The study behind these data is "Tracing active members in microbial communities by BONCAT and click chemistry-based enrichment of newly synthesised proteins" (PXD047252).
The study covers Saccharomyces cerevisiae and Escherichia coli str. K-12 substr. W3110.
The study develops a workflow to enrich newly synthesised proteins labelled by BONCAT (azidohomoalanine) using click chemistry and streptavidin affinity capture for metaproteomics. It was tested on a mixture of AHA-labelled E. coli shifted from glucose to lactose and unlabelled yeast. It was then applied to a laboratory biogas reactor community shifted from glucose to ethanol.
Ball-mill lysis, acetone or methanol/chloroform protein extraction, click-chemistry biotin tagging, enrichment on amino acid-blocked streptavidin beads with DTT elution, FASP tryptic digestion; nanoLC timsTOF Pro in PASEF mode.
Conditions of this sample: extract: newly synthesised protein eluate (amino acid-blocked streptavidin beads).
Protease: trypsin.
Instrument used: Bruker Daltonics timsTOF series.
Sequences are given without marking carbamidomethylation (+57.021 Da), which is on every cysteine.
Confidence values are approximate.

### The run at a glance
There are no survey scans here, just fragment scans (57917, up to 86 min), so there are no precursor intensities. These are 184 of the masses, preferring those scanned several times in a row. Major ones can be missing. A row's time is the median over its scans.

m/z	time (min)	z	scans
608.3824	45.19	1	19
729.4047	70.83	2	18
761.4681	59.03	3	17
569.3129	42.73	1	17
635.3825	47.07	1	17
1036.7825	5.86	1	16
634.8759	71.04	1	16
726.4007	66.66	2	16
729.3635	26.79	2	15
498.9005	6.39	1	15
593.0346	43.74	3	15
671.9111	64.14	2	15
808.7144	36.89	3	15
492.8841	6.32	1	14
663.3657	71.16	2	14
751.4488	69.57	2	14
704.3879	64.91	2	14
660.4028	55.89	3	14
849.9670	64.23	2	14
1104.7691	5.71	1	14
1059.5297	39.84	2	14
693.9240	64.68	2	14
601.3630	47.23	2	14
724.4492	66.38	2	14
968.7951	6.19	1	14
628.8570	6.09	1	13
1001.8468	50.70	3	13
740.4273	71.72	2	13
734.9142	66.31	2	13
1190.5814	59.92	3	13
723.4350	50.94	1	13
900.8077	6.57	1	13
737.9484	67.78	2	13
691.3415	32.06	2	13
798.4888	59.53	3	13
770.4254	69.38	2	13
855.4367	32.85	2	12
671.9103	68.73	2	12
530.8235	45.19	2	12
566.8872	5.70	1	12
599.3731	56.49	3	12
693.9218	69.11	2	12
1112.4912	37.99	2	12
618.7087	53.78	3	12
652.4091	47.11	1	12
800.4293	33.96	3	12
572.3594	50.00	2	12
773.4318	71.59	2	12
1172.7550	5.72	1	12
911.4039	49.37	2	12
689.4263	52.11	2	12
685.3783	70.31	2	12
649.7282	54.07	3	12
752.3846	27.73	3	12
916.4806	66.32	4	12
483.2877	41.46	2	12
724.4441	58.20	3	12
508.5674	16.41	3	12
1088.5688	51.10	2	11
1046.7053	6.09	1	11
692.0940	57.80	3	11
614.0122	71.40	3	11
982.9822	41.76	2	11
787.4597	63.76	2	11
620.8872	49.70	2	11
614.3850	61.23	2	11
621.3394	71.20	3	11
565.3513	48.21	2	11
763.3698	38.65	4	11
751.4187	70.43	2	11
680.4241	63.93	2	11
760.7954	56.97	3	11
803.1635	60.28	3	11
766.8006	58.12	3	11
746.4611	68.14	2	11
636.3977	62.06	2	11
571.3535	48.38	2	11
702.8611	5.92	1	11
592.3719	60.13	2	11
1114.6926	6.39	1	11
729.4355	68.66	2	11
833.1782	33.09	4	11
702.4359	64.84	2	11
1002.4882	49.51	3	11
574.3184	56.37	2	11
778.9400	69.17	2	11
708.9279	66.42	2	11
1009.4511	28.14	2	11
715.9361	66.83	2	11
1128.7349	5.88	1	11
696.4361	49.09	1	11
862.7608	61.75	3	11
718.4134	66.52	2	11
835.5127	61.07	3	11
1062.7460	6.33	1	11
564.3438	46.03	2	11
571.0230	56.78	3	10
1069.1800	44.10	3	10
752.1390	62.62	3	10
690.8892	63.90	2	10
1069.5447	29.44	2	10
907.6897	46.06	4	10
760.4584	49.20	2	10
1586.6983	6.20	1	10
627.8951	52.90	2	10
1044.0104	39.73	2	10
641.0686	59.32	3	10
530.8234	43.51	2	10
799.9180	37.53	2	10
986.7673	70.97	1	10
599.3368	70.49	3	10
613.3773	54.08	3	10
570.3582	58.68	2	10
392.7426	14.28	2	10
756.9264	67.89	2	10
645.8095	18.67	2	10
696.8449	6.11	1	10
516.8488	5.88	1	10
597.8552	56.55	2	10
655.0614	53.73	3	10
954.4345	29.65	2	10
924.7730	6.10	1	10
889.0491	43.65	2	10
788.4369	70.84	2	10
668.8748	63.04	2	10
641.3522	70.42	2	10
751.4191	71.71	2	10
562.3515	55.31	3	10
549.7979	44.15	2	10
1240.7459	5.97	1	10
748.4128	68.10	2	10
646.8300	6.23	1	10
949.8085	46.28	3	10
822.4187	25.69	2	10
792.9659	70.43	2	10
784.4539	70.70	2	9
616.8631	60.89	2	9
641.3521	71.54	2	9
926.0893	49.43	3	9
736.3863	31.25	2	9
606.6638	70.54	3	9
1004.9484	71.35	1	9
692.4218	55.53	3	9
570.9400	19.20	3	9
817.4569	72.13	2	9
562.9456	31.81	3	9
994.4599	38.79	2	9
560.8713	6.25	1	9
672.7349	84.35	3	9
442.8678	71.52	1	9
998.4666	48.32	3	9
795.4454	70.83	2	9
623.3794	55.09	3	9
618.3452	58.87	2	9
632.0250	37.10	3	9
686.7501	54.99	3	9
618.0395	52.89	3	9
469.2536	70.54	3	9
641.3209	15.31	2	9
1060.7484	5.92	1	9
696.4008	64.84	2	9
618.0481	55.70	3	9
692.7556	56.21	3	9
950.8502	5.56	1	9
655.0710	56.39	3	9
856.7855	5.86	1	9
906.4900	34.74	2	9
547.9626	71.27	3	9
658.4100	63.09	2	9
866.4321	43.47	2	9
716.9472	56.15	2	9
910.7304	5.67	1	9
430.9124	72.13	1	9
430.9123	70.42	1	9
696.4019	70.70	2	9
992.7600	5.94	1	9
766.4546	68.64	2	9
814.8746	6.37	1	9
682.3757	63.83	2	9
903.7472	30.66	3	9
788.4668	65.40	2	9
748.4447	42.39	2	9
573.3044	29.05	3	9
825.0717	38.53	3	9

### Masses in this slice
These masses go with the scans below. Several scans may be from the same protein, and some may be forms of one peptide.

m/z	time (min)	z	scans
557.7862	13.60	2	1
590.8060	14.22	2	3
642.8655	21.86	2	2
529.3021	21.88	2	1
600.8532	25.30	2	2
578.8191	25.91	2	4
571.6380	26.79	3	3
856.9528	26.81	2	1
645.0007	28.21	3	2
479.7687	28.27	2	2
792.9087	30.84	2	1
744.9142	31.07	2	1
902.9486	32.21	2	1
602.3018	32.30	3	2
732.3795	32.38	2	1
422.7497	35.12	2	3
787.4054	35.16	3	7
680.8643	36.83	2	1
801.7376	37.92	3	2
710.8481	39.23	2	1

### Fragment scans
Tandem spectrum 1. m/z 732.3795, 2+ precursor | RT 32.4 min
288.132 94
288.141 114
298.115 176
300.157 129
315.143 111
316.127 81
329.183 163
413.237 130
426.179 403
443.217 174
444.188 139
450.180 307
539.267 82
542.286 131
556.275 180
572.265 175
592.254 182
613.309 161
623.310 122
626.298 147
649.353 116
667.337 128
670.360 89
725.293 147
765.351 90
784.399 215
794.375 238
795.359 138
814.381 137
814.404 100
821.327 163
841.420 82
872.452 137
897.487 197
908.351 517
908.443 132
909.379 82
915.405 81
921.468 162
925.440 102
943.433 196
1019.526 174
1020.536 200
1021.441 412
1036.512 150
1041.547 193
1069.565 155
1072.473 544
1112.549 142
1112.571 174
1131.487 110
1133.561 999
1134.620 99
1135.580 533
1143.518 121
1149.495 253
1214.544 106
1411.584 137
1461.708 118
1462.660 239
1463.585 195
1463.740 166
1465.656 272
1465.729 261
Matched peaks:
y9 925.440
y11 +PL 1135.580
b3 +TVQ 329.183
b6 +PLM 670.360
b10 1041.547
b11 +A 1112.571
y10-H2O 1020.536
y12-H2O++ 623.310
Possible peptides:
- TVQPLMKDGAALGY: favoured
From: Ketol-acid reductoisomerase (NADP(+)) (ilvC, P05793), if the peptide is right

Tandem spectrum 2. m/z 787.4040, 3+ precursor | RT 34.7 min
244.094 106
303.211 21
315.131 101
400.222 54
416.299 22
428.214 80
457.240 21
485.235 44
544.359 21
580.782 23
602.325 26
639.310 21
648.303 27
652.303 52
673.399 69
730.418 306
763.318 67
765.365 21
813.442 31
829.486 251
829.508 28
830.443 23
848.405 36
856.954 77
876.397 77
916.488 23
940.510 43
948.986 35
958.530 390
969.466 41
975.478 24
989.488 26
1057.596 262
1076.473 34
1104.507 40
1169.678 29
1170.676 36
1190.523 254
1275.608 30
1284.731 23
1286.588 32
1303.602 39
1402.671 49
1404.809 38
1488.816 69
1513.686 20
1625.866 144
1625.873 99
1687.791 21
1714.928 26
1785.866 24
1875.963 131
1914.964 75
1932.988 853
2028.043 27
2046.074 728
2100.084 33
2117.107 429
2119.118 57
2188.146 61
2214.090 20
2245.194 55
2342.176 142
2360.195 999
Matched peaks:
y2 +RK 303.211
y3 +I 416.299
y4 +Q 544.359
y5 +E 673.399
y6 +G 730.418
y7 +V 829.486
y8 +E 958.530
y9 +V 1057.596
y10 +I 1170.676
y11 +N 1284.731
y13 +GF 1488.816
y14 +H 1625.873
y14++ 813.442
y15++ +S 856.954
y16 +Y 1875.963
y17 +G 1932.988
y18 +L 2046.074
y19 +A 2117.107
y20 +A 2188.146
y21 +G 2245.194
b3 +DGA 244.094
b4 +A 315.131
b5 +L 428.214
b6 +G 485.235
b7 +Y 648.303
b11 1076.473
b12 +N 1190.523
b13 +I 1303.602
b13++ 652.303
b14 +V 1402.671
b17 +EVG 1687.791
b21 2214.090
y8-H2O 940.510
y17-H2O 1914.964
y18-H2O 2028.043
y19-NH3 2100.084
b13-NH3 1286.588
b15-H2O 1513.686
a6 457.240
a13 1275.608
precursor 2360.195
Possible peptides:
- DGAALGYSHGFNIVEVGEQIRK: secure
From: Ketol-acid reductoisomerase (NADP(+)) (ilvC, P05793)

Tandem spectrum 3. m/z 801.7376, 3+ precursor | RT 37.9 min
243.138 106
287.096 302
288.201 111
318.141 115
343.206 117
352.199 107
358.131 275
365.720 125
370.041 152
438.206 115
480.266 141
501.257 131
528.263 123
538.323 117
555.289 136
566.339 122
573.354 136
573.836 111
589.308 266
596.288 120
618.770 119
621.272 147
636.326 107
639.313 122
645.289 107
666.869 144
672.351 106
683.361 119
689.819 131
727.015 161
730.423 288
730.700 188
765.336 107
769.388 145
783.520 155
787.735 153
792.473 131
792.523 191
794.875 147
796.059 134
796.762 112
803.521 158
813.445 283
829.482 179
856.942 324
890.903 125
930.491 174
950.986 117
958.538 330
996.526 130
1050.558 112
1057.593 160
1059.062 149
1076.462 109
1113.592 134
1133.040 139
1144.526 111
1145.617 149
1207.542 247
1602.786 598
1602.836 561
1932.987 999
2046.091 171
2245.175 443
Matched peaks:
y6 730.423
y6++ 365.720
y7 +V 829.482
y8 +E 958.538
y9 +V 1057.593
y14++ 813.445
y15++ +S 856.942
y17 +GY 1932.987
y18 +L 2046.091
y19++ +A 1059.062
y21 +GA 2245.175
b3 +[Carbamyl]-DGA 287.096
b4 +A 358.131
y19-NH3++ 1050.558
precursor-NH3+++ 796.059
Possible peptides:
- [Carbamyl]-DGAALGYSHGFNIVEVGEQIRK: outside chance
From: Ketol-acid reductoisomerase (NADP(+)) (ilvC, P05793), if the peptide is right

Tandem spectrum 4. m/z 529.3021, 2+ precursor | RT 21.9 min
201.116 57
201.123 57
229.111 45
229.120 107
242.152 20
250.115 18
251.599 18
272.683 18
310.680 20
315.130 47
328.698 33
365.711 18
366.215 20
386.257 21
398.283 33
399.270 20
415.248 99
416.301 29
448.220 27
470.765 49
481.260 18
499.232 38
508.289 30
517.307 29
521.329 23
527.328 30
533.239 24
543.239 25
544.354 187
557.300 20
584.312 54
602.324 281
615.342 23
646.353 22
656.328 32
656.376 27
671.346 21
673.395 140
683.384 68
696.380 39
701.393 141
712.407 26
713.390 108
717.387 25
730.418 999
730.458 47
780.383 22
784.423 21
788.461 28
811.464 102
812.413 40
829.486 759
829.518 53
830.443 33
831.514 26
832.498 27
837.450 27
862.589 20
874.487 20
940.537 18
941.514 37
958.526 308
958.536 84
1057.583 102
Compared with scan 2, the neutral mass is about 1302.60 Da lighter. Recurring here: scan 2's y3, y4, y5, y6, y7 and y8.
Matched peaks:
y3 +IRK 416.301
y4 +Q 544.354
y4++ 272.683
y5 +E 673.395
y6 +G 730.418
y6++ 365.711
y7 +V 829.486
y7++ 415.248
y8 +E 958.536
b2 +VE 229.120
y3-NH3 399.270
y4-NH3 527.328
y5-NH3 656.376
y6-H2O 712.407
y6-NH3 713.390
y7-H2O 811.464
y8-H2O 940.537
y8-NH3 941.514
y8-H2O++ 470.765
a2 201.123
GEQ internal 315.130
Possible peptides:
- VEVGEQIRK: secure
From: Ketol-acid reductoisomerase (NADP(+)) (ilvC, P05793)

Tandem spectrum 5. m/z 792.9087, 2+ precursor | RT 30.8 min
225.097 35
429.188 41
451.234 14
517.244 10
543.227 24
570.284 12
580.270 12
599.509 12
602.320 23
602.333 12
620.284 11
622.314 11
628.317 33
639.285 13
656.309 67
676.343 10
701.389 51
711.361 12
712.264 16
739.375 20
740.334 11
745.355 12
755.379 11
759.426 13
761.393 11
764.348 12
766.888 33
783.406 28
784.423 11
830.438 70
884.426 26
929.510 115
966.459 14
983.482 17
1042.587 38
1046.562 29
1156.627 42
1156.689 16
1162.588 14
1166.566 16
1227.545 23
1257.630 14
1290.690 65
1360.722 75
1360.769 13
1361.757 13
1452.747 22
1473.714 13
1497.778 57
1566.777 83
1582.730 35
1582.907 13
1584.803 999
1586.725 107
Matched peaks:
y5 602.320
y6 +V 701.389
y7 +E 830.438
y8 +V 929.510
y9 +I 1042.587
y10 +N 1156.627
y12 +GF 1360.722
y13 +H 1497.778
b2 +SH 225.097
b4 +GF 429.188
b5 +N 543.227
b6 +I 656.309
b7 +V 755.379
b8 +E 884.426
b9 +V 983.482
b6-NH3 639.285
b9-NH3 966.459
a6 628.317
precursor 1584.803
Possible peptides:
- SHGFNIVEVGEQIR: secure
From: Ketol-acid reductoisomerase (NADP(+)) (ilvC, P05793)

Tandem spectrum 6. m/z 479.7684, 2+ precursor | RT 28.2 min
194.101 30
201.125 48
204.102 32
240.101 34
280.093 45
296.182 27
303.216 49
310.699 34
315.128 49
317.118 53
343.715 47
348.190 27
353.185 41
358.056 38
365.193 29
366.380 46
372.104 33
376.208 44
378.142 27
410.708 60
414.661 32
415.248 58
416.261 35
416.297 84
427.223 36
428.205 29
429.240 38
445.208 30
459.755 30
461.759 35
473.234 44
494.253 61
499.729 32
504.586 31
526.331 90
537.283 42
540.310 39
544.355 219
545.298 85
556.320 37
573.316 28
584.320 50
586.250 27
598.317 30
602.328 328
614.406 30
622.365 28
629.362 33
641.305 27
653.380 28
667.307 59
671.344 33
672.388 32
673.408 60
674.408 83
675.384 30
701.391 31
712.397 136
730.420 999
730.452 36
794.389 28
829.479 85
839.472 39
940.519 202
Relative to scan 4, this peptide measures about 99.07 Da lighter. Shared peaks include that scan's y3, y4, y5, y6, y7 and y7++.
Matched peaks:
y2 +RK 303.216
y3 +I 416.297
y4 +Q 544.355
y5 +E 673.408
y6 +G 730.420
y7 +V 829.479
y7++ 415.248
y6-H2O 712.397
a2 201.125
GEQ internal 315.128
Possible peptides:
- EVGEQIRK: secure
From: Ketol-acid reductoisomerase (NADP(+)) (ilvC, P05793)

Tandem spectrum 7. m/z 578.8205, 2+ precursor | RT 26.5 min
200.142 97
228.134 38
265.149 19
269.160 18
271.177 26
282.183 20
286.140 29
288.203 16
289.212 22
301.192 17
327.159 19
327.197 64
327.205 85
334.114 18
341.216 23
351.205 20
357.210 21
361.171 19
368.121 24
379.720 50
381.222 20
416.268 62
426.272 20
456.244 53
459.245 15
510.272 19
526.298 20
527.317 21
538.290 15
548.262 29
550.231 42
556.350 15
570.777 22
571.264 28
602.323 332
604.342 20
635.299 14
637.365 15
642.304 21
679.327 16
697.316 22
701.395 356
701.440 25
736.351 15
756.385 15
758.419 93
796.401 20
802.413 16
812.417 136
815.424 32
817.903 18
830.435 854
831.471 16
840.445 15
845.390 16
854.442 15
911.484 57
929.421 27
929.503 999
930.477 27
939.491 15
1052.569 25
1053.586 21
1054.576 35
Against scan 5, this peptide measures about 428.18 Da lighter. Recurring here: scan 5's y5, y6, y7 and y8. Shifted by that mass: that scan's b6 to 228.134 (b2 here), b7 to 327.205 (b3 here), b8 to 456.244 (b4 here).
Matched peaks:
y2 +IR 288.203
y3 +Q 416.268
y5 +GE 602.323
y6 +V 701.395
y6++ 351.205
y7 +E 830.435
y8 +V 929.503
b2 +NI 228.134
b3 +V 327.205
b4 +E 456.244
y2-NH3 271.177
y7-H2O 812.417
y8-H2O 911.484
b5-NH3 538.290
a2 200.142
EVG internal 286.140
Possible peptides:
- NIVEVGEQIR: secure
From: Ketol-acid reductoisomerase (NADP(+)) (ilvC, P05793)

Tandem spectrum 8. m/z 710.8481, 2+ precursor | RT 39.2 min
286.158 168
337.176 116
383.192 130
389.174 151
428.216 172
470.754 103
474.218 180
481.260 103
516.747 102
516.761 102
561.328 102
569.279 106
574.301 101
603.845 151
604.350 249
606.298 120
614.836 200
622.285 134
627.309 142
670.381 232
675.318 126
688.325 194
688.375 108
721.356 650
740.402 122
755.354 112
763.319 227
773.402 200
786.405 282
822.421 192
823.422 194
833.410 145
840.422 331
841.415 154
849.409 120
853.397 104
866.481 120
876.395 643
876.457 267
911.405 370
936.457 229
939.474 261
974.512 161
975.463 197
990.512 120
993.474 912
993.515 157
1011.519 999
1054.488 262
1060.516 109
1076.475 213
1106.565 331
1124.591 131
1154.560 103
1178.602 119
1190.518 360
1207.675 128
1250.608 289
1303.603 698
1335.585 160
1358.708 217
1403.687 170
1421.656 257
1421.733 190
Compared with scan 2, this peptide measures about 939.51 Da lighter. Recurring here: that scan's b5, b11, b12 and b13. Shifted by that mass: that scan's y16 to 936.457 (y8 here), y17 to 993.474 (y9 here), y18 to 1106.565 (y10 here).
Matched peaks:
y7 773.402
y8 +Y 936.457
y9 +G 993.474
y10 +L 1106.565
b5 428.216
b11 1076.475
b12 +N 1190.518
b13 +I 1303.603
y9-H2O 975.463
b10-H2O 911.405
Possible peptides:
- DGAALGYSHGFNIV: secure
From: Ketol-acid reductoisomerase (NADP(+)) (ilvC, P05793)

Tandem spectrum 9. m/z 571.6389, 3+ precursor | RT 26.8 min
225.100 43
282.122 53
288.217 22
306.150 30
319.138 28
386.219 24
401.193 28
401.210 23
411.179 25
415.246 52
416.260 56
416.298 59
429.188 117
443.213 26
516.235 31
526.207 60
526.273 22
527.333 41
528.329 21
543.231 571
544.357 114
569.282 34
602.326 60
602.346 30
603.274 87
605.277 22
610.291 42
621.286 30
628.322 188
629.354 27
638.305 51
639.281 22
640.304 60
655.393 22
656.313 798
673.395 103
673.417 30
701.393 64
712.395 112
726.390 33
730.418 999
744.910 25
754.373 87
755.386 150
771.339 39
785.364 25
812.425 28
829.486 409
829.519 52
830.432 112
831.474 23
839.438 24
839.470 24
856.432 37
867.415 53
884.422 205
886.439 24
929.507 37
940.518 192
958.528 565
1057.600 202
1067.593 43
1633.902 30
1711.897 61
Against scan 5, this peptide measures about 128.09 Da heavier. The peaks in common include scan 5's b2, b4, b5, b6, b7 and b8. Moved by the same mass: scan 5's y5 to 730.418 (y6 here), y6 to 829.486 (y7 here), y7 to 958.528 (y8 here), y8 to 1057.600 (y9 here).
Matched peaks:
y3 +IRK 416.298
y4 +Q 544.357
y5 +E 673.395
y6 +G 730.418
y7 +V 829.486
y7++ 415.246
y8 +E 958.528
y9 +V 1057.600
y13++ 744.910
b2 +SH 225.100
b3 +G 282.122
b4 +F 429.188
b5 +N 543.231
b6 +I 656.313
b7 +V 755.386
b8 +E 884.422
y4-NH3 527.333
y5-H2O 655.393
y8-H2O 940.518
b4-H2O 411.179
b5-NH3 526.207
b6-H2O 638.305
b6-NH3 639.281
b12-H2O++ 640.304
a4 401.193
a6 628.322
a8 856.432
GFN internal 319.138
Possible peptides:
- SHGFNIVEVGEQIRK: secure
From: Ketol-acid reductoisomerase (NADP(+)) (ilvC, P05793)

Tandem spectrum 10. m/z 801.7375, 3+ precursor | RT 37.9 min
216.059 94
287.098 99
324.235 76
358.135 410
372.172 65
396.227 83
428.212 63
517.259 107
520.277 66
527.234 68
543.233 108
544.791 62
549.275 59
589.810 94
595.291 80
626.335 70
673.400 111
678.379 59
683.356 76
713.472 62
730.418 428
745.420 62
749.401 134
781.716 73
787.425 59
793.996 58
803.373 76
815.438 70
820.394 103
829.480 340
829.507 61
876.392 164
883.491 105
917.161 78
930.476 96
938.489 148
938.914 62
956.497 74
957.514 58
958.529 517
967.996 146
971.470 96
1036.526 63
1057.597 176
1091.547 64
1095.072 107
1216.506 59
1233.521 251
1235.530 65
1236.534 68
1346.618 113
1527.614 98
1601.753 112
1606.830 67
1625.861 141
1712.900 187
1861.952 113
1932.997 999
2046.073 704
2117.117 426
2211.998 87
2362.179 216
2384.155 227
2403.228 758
Relative to scan 2, this peptide measures about 43.00 Da heavier. Shared peaks include that scan's y6, y7, y8, y9, y14, y17, y18 and y19. Moved by the same mass: that scan's b3 to 287.098, b4 to 358.135, b12 to 1233.521, b13 to 1346.618.
Matched peaks:
y5 673.400
y6 +G 730.418
y7 +V 829.480
y8 +E 958.529
y9 +V 1057.597
y14 1625.861
y15 +S 1712.900
y16++ +Y 938.489
y17 +G 1932.997
y18 +L 2046.073
y19 +A 2117.117
b2 +[Carbamyl]-DG 216.059
b3 +A 287.098
b4 +A 358.135
b12 1233.521
b13 +I 1346.618
b12-NH3 1216.506
GEQI internal 428.212
Possible peptides:
- [Carbamyl]-DGAALGYSHGFNIVEVGEQIRK: favoured
From: Ketol-acid reductoisomerase (NADP(+)) (ilvC, P05793), if the peptide is right

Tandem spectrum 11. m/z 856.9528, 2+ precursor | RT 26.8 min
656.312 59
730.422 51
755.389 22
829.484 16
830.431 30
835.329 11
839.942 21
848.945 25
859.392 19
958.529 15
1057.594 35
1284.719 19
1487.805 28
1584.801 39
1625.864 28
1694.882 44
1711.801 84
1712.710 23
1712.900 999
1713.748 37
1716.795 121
The same neutral mass as scan 9, at another charge and at about the same time. The peaks in common include that scan's b6, b7, y6, y7, y8 and y9.
Matched peaks:
y6 730.422
y7 +V 829.484
y8 +E 958.529
y9 +V 1057.594
y11 +NI 1284.719
y14 +HGF 1625.864
b6 656.312
b7 +V 755.389
precursor 1712.900
Possible peptides:
- SHGFNIVEVGEQIRK: probable
From: Ketol-acid reductoisomerase (NADP(+)) (ilvC, P05793)

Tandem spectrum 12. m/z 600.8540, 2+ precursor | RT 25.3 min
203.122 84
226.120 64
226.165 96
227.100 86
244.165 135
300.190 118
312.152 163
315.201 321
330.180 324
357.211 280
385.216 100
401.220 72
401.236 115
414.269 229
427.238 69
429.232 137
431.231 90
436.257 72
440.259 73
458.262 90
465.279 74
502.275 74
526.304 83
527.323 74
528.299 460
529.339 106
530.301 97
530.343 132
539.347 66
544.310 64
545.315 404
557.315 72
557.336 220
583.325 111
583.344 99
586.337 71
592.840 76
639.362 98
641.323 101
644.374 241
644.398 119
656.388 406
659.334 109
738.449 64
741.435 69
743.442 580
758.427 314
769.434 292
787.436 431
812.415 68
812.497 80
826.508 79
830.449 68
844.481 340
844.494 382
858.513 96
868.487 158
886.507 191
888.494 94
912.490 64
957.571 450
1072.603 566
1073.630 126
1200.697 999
Matched peaks:
y2 +PK 244.165
y3 +A 315.201
y4 +V 414.269
y5 +M 545.315
y6 +V 644.374
y7 +V 743.442
y8 +T 844.494
y9 +I 957.571
y10 +D 1072.603
b3 +KDI 357.211
b4 +T 458.262
b5 +V 557.336
b6 +V 656.388
b7 +M 787.436
b8 +V 886.507
y10-NH3++ 528.299
b2-H2O 226.120
b2-NH3 227.100
b4-H2O 440.259
b6-NH3 639.362
b7-H2O 769.434
b7-H2O++ 385.216
b8-H2O 868.487
a8 858.513
precursor 1200.697
TVV internal 300.190
VVM internal 330.180
VMVA internal 401.220
DITV internal 429.232
TVVM internal 431.231
Possible peptides:
- KDITVVMVAPK: secure
From: Ketol-acid reductoisomerase (NADP(+)) (ilvC, P05793)

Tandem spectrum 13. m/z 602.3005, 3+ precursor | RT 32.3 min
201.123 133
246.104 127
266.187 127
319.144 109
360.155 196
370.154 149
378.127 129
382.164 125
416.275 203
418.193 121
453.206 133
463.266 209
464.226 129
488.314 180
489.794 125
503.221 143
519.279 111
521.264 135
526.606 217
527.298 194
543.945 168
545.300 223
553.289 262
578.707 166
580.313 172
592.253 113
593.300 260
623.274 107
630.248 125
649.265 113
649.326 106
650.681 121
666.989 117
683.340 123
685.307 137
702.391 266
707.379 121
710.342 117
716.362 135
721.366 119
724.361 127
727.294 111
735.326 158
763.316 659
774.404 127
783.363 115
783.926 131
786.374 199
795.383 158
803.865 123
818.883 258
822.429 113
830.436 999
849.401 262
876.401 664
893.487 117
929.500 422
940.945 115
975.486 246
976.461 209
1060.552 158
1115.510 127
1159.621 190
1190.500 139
Relative to scan 5, this peptide measures about 220.08 Da heavier. The peaks in common include scan 5's y7 and y8. Moved by the same mass: scan 5's b4 to 649.265 (b6 here), b5 to 763.316 (b7 here), b6 to 876.401 (b8 here).
Matched peaks:
y4 545.300
y7 +EVG 830.436
y8 +V 929.500
b6 649.265
b7 +N 763.316
b7++ 382.164
b8 +I 876.401
b9 +V 975.486
y4-H2O 527.298
Possible peptides:
- GYSHGFNIVEVGEQIR: favoured
From: Ketol-acid reductoisomerase (NADP(+)) (ilvC, P05793), if the peptide is right

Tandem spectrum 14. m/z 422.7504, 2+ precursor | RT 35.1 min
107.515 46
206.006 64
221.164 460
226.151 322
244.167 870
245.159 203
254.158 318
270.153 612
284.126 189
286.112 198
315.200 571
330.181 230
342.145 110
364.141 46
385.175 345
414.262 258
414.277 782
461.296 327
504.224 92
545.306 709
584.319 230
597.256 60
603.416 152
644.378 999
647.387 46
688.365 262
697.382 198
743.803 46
Compared with scan 12, the neutral mass is about 356.21 Da lighter. Shared peaks include that scan's y2, y3, y4, y5 and y6.
Matched peaks:
y2 +PK 244.167
y3 +A 315.200
y4 +V 414.277
y5 +M 545.306
y6 +V 644.378
Possible peptides:
- TVVMVAPK: secure
From: Ketol-acid reductoisomerase (NADP(+)) (ilvC, P05793)

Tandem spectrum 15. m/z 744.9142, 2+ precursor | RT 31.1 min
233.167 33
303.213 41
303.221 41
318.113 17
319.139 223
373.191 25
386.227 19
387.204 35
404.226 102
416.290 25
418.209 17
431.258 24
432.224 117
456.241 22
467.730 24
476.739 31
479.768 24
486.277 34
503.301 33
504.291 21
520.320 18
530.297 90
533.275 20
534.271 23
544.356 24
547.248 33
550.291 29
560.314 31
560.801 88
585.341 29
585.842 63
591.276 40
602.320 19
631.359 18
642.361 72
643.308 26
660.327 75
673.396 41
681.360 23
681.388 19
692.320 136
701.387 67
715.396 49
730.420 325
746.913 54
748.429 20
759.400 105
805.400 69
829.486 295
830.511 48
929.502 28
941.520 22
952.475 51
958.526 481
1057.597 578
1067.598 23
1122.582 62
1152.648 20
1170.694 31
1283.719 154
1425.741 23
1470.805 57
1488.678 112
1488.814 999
Relative to scan 11, the neutral mass is about 224.08 Da lighter. Recurring here: scan 11's y6, y7, y8 and y9. Moved by the same mass: that scan's b6 to 432.224 (b4 here).
Matched peaks:
y2 +RK 303.213
y4 +QI 544.356
y5 +E 673.396
y6 +G 730.420
y7 +V 829.486
y8 +E 958.526
y8++ 479.768
y9 +V 1057.597
y10++ +I 585.842
b3 +GFN 319.139
b4 +I 432.224
b6 +VE 660.327
b7 +V 759.400
b6-NH3 643.308
a4 404.226
precursor 1488.814
NIVE internal 456.241
Possible peptides:
- GFNIVEVGEQIRK: secure
From: Ketol-acid reductoisomerase (NADP(+)) (ilvC, P05793)

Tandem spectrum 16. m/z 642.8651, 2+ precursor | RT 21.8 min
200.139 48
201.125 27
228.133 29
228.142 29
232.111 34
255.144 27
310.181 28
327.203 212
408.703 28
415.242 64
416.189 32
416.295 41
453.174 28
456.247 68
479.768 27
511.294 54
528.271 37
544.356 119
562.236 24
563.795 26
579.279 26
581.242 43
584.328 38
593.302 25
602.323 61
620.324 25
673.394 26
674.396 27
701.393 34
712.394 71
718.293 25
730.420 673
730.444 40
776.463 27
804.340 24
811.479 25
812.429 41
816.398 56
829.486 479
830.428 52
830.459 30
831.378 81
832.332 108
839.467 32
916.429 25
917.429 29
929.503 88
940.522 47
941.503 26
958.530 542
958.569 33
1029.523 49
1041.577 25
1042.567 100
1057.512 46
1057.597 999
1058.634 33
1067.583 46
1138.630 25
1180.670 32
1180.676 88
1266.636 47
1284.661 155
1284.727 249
Relative to scan 7, the neutral mass is about 128.09 Da heavier. The peaks in common include scan 7's b2, b3 and b4. Shifted by that mass, divided by the ion's charge: that scan's y2 to 416.295 (y3 here), y3 to 544.356 (y4 here), y5 to 730.420 (y6 here), y6 to 829.486 (y7 here), y6++ to 415.242 (y7++ here).
Matched peaks:
y3 +IRK 416.295
y4 +Q 544.356
y5 +E 673.394
y6 +G 730.420
y7 +V 829.486
y7++ 415.242
y8 +E 958.530
y8++ 479.768
y9 +V 1057.597
b2 +NI 228.133
b3 +V 327.203
b4 +E 456.247
b10 1138.630
y7-H2O 811.479
y8-H2O 940.522
y8-NH3 941.503
a2 200.139
precursor 1284.727
Possible peptides:
- NIVEVGEQIRK: secure
From: Ketol-acid reductoisomerase (NADP(+)) (ilvC, P05793)

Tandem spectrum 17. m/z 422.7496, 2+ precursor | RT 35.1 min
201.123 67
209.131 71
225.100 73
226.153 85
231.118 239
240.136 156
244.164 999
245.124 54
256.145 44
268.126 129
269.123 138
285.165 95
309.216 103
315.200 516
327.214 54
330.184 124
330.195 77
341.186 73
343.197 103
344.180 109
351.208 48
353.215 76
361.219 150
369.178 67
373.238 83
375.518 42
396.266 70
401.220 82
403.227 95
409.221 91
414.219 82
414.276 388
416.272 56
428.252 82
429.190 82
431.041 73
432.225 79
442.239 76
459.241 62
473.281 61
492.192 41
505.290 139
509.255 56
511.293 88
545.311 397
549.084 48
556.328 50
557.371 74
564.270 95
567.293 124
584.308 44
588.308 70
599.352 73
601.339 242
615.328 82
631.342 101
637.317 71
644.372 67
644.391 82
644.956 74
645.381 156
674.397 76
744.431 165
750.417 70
Same precursor as scan 14 and at about the same time. The peaks in common include that scan's y2, y3, y4, y5 and y6.
Matched peaks:
y2 +PK 244.164
y3 +A 315.200
y4 +V 414.276
y5 +M 545.311
y6 +V 644.372
b2 +TV 201.123
b6 601.339
y2-H2O 226.153
VVM internal 330.184
VMVA internal 401.220
Possible peptides:
- TVVMVAPK: secure
From: Ketol-acid reductoisomerase (NADP(+)) (ilvC, P05793)

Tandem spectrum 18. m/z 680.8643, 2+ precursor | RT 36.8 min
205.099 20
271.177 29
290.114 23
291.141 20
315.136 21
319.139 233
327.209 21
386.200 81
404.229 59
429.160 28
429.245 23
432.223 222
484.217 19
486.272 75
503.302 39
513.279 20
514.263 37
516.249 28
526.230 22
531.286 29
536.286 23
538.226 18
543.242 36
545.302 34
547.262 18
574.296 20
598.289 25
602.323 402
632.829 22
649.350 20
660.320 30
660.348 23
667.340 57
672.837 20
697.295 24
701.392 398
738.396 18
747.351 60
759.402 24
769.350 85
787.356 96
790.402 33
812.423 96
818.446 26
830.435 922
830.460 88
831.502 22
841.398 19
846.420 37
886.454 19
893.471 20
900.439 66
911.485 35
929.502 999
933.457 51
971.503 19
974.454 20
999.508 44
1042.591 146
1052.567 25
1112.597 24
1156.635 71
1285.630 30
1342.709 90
Compared with scan 15, the neutral mass is about 128.10 Da lighter. The peaks in common include that scan's b3, b4 and b7. Shifted by that mass: that scan's y5 to 545.302 (y4 here), y6 to 602.323 (y5 here), y7 to 701.392 (y6 here), y8 to 830.435 (y7 here), y9 to 929.502 (y8 here).
Matched peaks:
y4 545.302
y5 +G 602.323
y6 +V 701.392
y7 +E 830.435
y8 +V 929.502
y9 +I 1042.591
y10 +N 1156.635
b2 +GF 205.099
b3 +N 319.139
b4 +I 432.223
b5 +V 531.286
b7 +EV 759.402
y2-NH3 271.177
y7-H2O 812.423
y8-H2O 911.485
b5-H2O 513.279
b5-NH3 514.263
a3 291.141
a4 404.229
Possible peptides:
- GFNIVEVGEQIR: secure
From: Ketol-acid reductoisomerase (NADP(+)) (ilvC, P05793)

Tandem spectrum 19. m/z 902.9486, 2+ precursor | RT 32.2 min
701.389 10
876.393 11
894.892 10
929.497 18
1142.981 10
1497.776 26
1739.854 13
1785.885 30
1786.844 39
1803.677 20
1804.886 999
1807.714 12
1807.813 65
Relative to scan 5, the neutral mass is about 220.08 Da heavier. Shared peaks include scan 5's y6, y8 and y13. Moved by the same mass: that scan's b6 to 876.393 (b8 here).
Matched peaks:
y6 701.389
y8 +VE 929.497
y13 1497.776
b8 876.393
precursor 1804.886
Possible peptides:
- GYSHGFNIVEVGEQIR: uncertain
From: Ketol-acid reductoisomerase (NADP(+)) (ilvC, P05793), if the peptide is right

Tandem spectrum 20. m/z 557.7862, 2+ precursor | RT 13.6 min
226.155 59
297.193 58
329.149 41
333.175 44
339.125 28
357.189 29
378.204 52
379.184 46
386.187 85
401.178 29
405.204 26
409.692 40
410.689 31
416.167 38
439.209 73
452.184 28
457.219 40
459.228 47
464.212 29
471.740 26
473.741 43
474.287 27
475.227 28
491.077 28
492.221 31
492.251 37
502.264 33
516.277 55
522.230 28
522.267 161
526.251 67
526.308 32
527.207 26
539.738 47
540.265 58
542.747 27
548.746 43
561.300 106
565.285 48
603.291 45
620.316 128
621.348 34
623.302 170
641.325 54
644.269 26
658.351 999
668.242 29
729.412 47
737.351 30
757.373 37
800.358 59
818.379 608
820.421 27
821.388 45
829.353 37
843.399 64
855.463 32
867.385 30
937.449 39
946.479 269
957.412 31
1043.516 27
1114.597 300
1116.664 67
Matched peaks:
y5 561.300
y6 +P 658.351
y7 +C 818.379
y7++ 409.692
y8 +K 946.479
y8++ 473.741
y9 +P 1043.516
y9++ 522.267
b3 +APK 297.193
b4 +C 457.219
y6-NH3 641.325
y7-H2O 800.358
y7-NH3++ 401.178
b4-H2O 439.209
PK internal 226.155
PKC internal 386.187
Possible peptides:
- APKCPGTEVR: secure
From: Ketol-acid reductoisomerase (NADP(+)) (ilvC, P05793)

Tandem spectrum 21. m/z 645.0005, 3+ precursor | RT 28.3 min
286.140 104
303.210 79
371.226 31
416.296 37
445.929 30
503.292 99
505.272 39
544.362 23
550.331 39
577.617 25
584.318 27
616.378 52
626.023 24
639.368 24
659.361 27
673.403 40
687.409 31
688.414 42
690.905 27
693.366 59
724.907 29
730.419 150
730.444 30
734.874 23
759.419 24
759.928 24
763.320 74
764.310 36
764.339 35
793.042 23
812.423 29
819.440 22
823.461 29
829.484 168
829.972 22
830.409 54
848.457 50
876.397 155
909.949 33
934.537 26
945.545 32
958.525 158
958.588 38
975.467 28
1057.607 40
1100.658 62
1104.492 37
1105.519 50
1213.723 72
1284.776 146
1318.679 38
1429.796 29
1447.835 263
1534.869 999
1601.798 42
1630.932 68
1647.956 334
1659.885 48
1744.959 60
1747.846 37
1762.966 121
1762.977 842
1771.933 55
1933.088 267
Compared with scan 9, this peptide measures about 220.08 Da heavier. The peaks in common include that scan's y3, y4, y5, y6, y7, y8 and y9. Shifted by that mass: that scan's b5 to 763.320 (b7 here), b6 to 876.397 (b8 here), b7 to 975.467 (b9 here), b8 to 1104.492 (b10 here).
Matched peaks:
y2 +RK 303.210
y3 +I 416.296
y4 +Q 544.362
y5 +E 673.403
y6 +G 730.419
y7 +V 829.484
y8 +E 958.525
y9 +V 1057.607
b7 763.320
b8 +I 876.397
b9 +V 975.467
b10 +E 1104.492
y15-NH3++ 848.457
Possible peptides:
- GYSHGFNIVEVGEQIRK: secure
From: Ketol-acid reductoisomerase (NADP(+)) (ilvC, P05793)

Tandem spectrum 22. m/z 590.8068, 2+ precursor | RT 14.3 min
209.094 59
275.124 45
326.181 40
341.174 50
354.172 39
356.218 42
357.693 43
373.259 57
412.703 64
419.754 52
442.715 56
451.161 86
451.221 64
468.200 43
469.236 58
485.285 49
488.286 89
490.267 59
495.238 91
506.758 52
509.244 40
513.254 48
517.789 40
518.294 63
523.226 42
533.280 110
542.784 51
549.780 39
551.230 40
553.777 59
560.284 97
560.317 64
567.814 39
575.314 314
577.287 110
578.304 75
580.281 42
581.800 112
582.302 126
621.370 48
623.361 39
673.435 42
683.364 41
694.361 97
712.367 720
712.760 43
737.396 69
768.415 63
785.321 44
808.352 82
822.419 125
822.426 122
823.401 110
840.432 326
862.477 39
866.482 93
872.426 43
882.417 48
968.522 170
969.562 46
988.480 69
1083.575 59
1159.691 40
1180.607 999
Matched peaks:
y3 +VVR 373.259
y4 +D 488.286
y5 +S 575.314
y6 +H 712.367
y7 +Q 840.432
y8 +K 968.522
y9 +D 1083.575
b4 469.236
b7 +HSD 808.352
y6-H2O 694.361
y7-H2O 822.419
y7-NH3 823.401
y9-H2O++ 533.280
b4-H2O 451.221
b9-H2O 988.480
b9-NH3++ 495.238
precursor-H2O++ 581.800
precursor-NH3++ 582.302
precursor 1180.607
DKQH internal 509.244
Possible peptides:
- PDKQHSDVVR: secure
From: Ketol-acid reductoisomerase (NADP(+)) (ilvC, P05793)

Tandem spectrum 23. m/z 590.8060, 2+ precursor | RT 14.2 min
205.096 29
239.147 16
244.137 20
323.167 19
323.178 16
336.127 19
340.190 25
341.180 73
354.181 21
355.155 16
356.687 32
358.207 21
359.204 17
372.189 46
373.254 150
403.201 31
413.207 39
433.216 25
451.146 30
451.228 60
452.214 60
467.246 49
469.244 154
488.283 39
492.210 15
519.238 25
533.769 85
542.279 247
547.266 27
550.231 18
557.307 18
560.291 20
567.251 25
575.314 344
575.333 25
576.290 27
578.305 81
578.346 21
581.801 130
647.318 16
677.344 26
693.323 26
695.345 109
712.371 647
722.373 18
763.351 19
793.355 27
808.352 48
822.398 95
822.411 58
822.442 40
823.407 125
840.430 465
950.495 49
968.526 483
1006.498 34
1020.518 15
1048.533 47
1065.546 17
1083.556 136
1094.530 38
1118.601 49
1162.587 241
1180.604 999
The same precursor as scan 22 and at about the same time. The peaks in common include scan 22's b7, y3, y4, y5, y6, y7, y8 and y9.
Matched peaks:
y3 +VVR 373.254
y4 +D 488.283
y5 +S 575.314
y6 +H 712.371
y6++ 356.687
y7 +Q 840.430
y8 +K 968.526
y9 +D 1083.556
y9++ 542.279
b3 +PDK 341.180
b4 +Q 469.244
b6 +HS 693.323
b7 +D 808.352
b9 +VV 1006.498
y5-H2O 557.307
y6-NH3 695.345
y7-H2O 822.411
y7-NH3 823.407
y9-H2O 1065.546
y9-NH3++ 533.769
b3-H2O 323.167
b4-H2O 451.228
b4-NH3 452.214
precursor-H2O++ 581.801
precursor 1180.604
DKQ internal 372.189
Possible peptides:
- PDKQHSDVVR: secure
From: Ketol-acid reductoisomerase (NADP(+)) (ilvC, P05793)

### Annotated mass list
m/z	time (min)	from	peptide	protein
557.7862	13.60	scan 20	APKCPGTEVR	ilvC
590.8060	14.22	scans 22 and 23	PDKQHSDVVR	ilvC
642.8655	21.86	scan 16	NIVEVGEQIRK	ilvC
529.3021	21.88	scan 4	VEVGEQIRK	ilvC
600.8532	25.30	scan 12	KDITVVMVAPK	ilvC
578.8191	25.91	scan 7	NIVEVGEQIR	ilvC
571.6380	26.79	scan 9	SHGFNIVEVGEQIRK	ilvC
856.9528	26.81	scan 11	SHGFNIVEVGEQIRK	ilvC
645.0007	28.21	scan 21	GYSHGFNIVEVGEQIRK	ilvC
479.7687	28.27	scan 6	EVGEQIRK	ilvC
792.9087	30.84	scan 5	SHGFNIVEVGEQIR	ilvC
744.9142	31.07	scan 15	GFNIVEVGEQIRK	ilvC
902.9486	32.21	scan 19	GYSHGFNIVEVGEQIR (uncertain)	ilvC, if the peptide is right
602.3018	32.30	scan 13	GYSHGFNIVEVGEQIR (uncertain)	ilvC, if the peptide is right
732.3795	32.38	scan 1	TVQPLMKDGAALGY (uncertain)	ilvC, if the peptide is right
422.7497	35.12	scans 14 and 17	TVVMVAPK	ilvC
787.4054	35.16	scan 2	DGAALGYSHGFNIVEVGEQIRK	ilvC
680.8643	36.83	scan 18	GFNIVEVGEQIR	ilvC
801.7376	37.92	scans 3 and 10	[Carbamyl]-DGAALGYSHGFNIVEVGEQIRK (uncertain)	ilvC, if the peptide is right
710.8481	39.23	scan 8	DGAALGYSHGFNIV	ilvC

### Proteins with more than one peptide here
- Scans 2, 4, 5, 6, 7, 8, 9, 11, 12, 14, 15, 16, 17, 18, 20, 21, 22 and 23: 15 peptides of Ketol-acid reductoisomerase (NADP(+)) (ilvC, P05793). These scans cover residues 107-116 and 124-162 of its 491 residues. Scans 1, 3, 10, 13 and 19 may belong here too.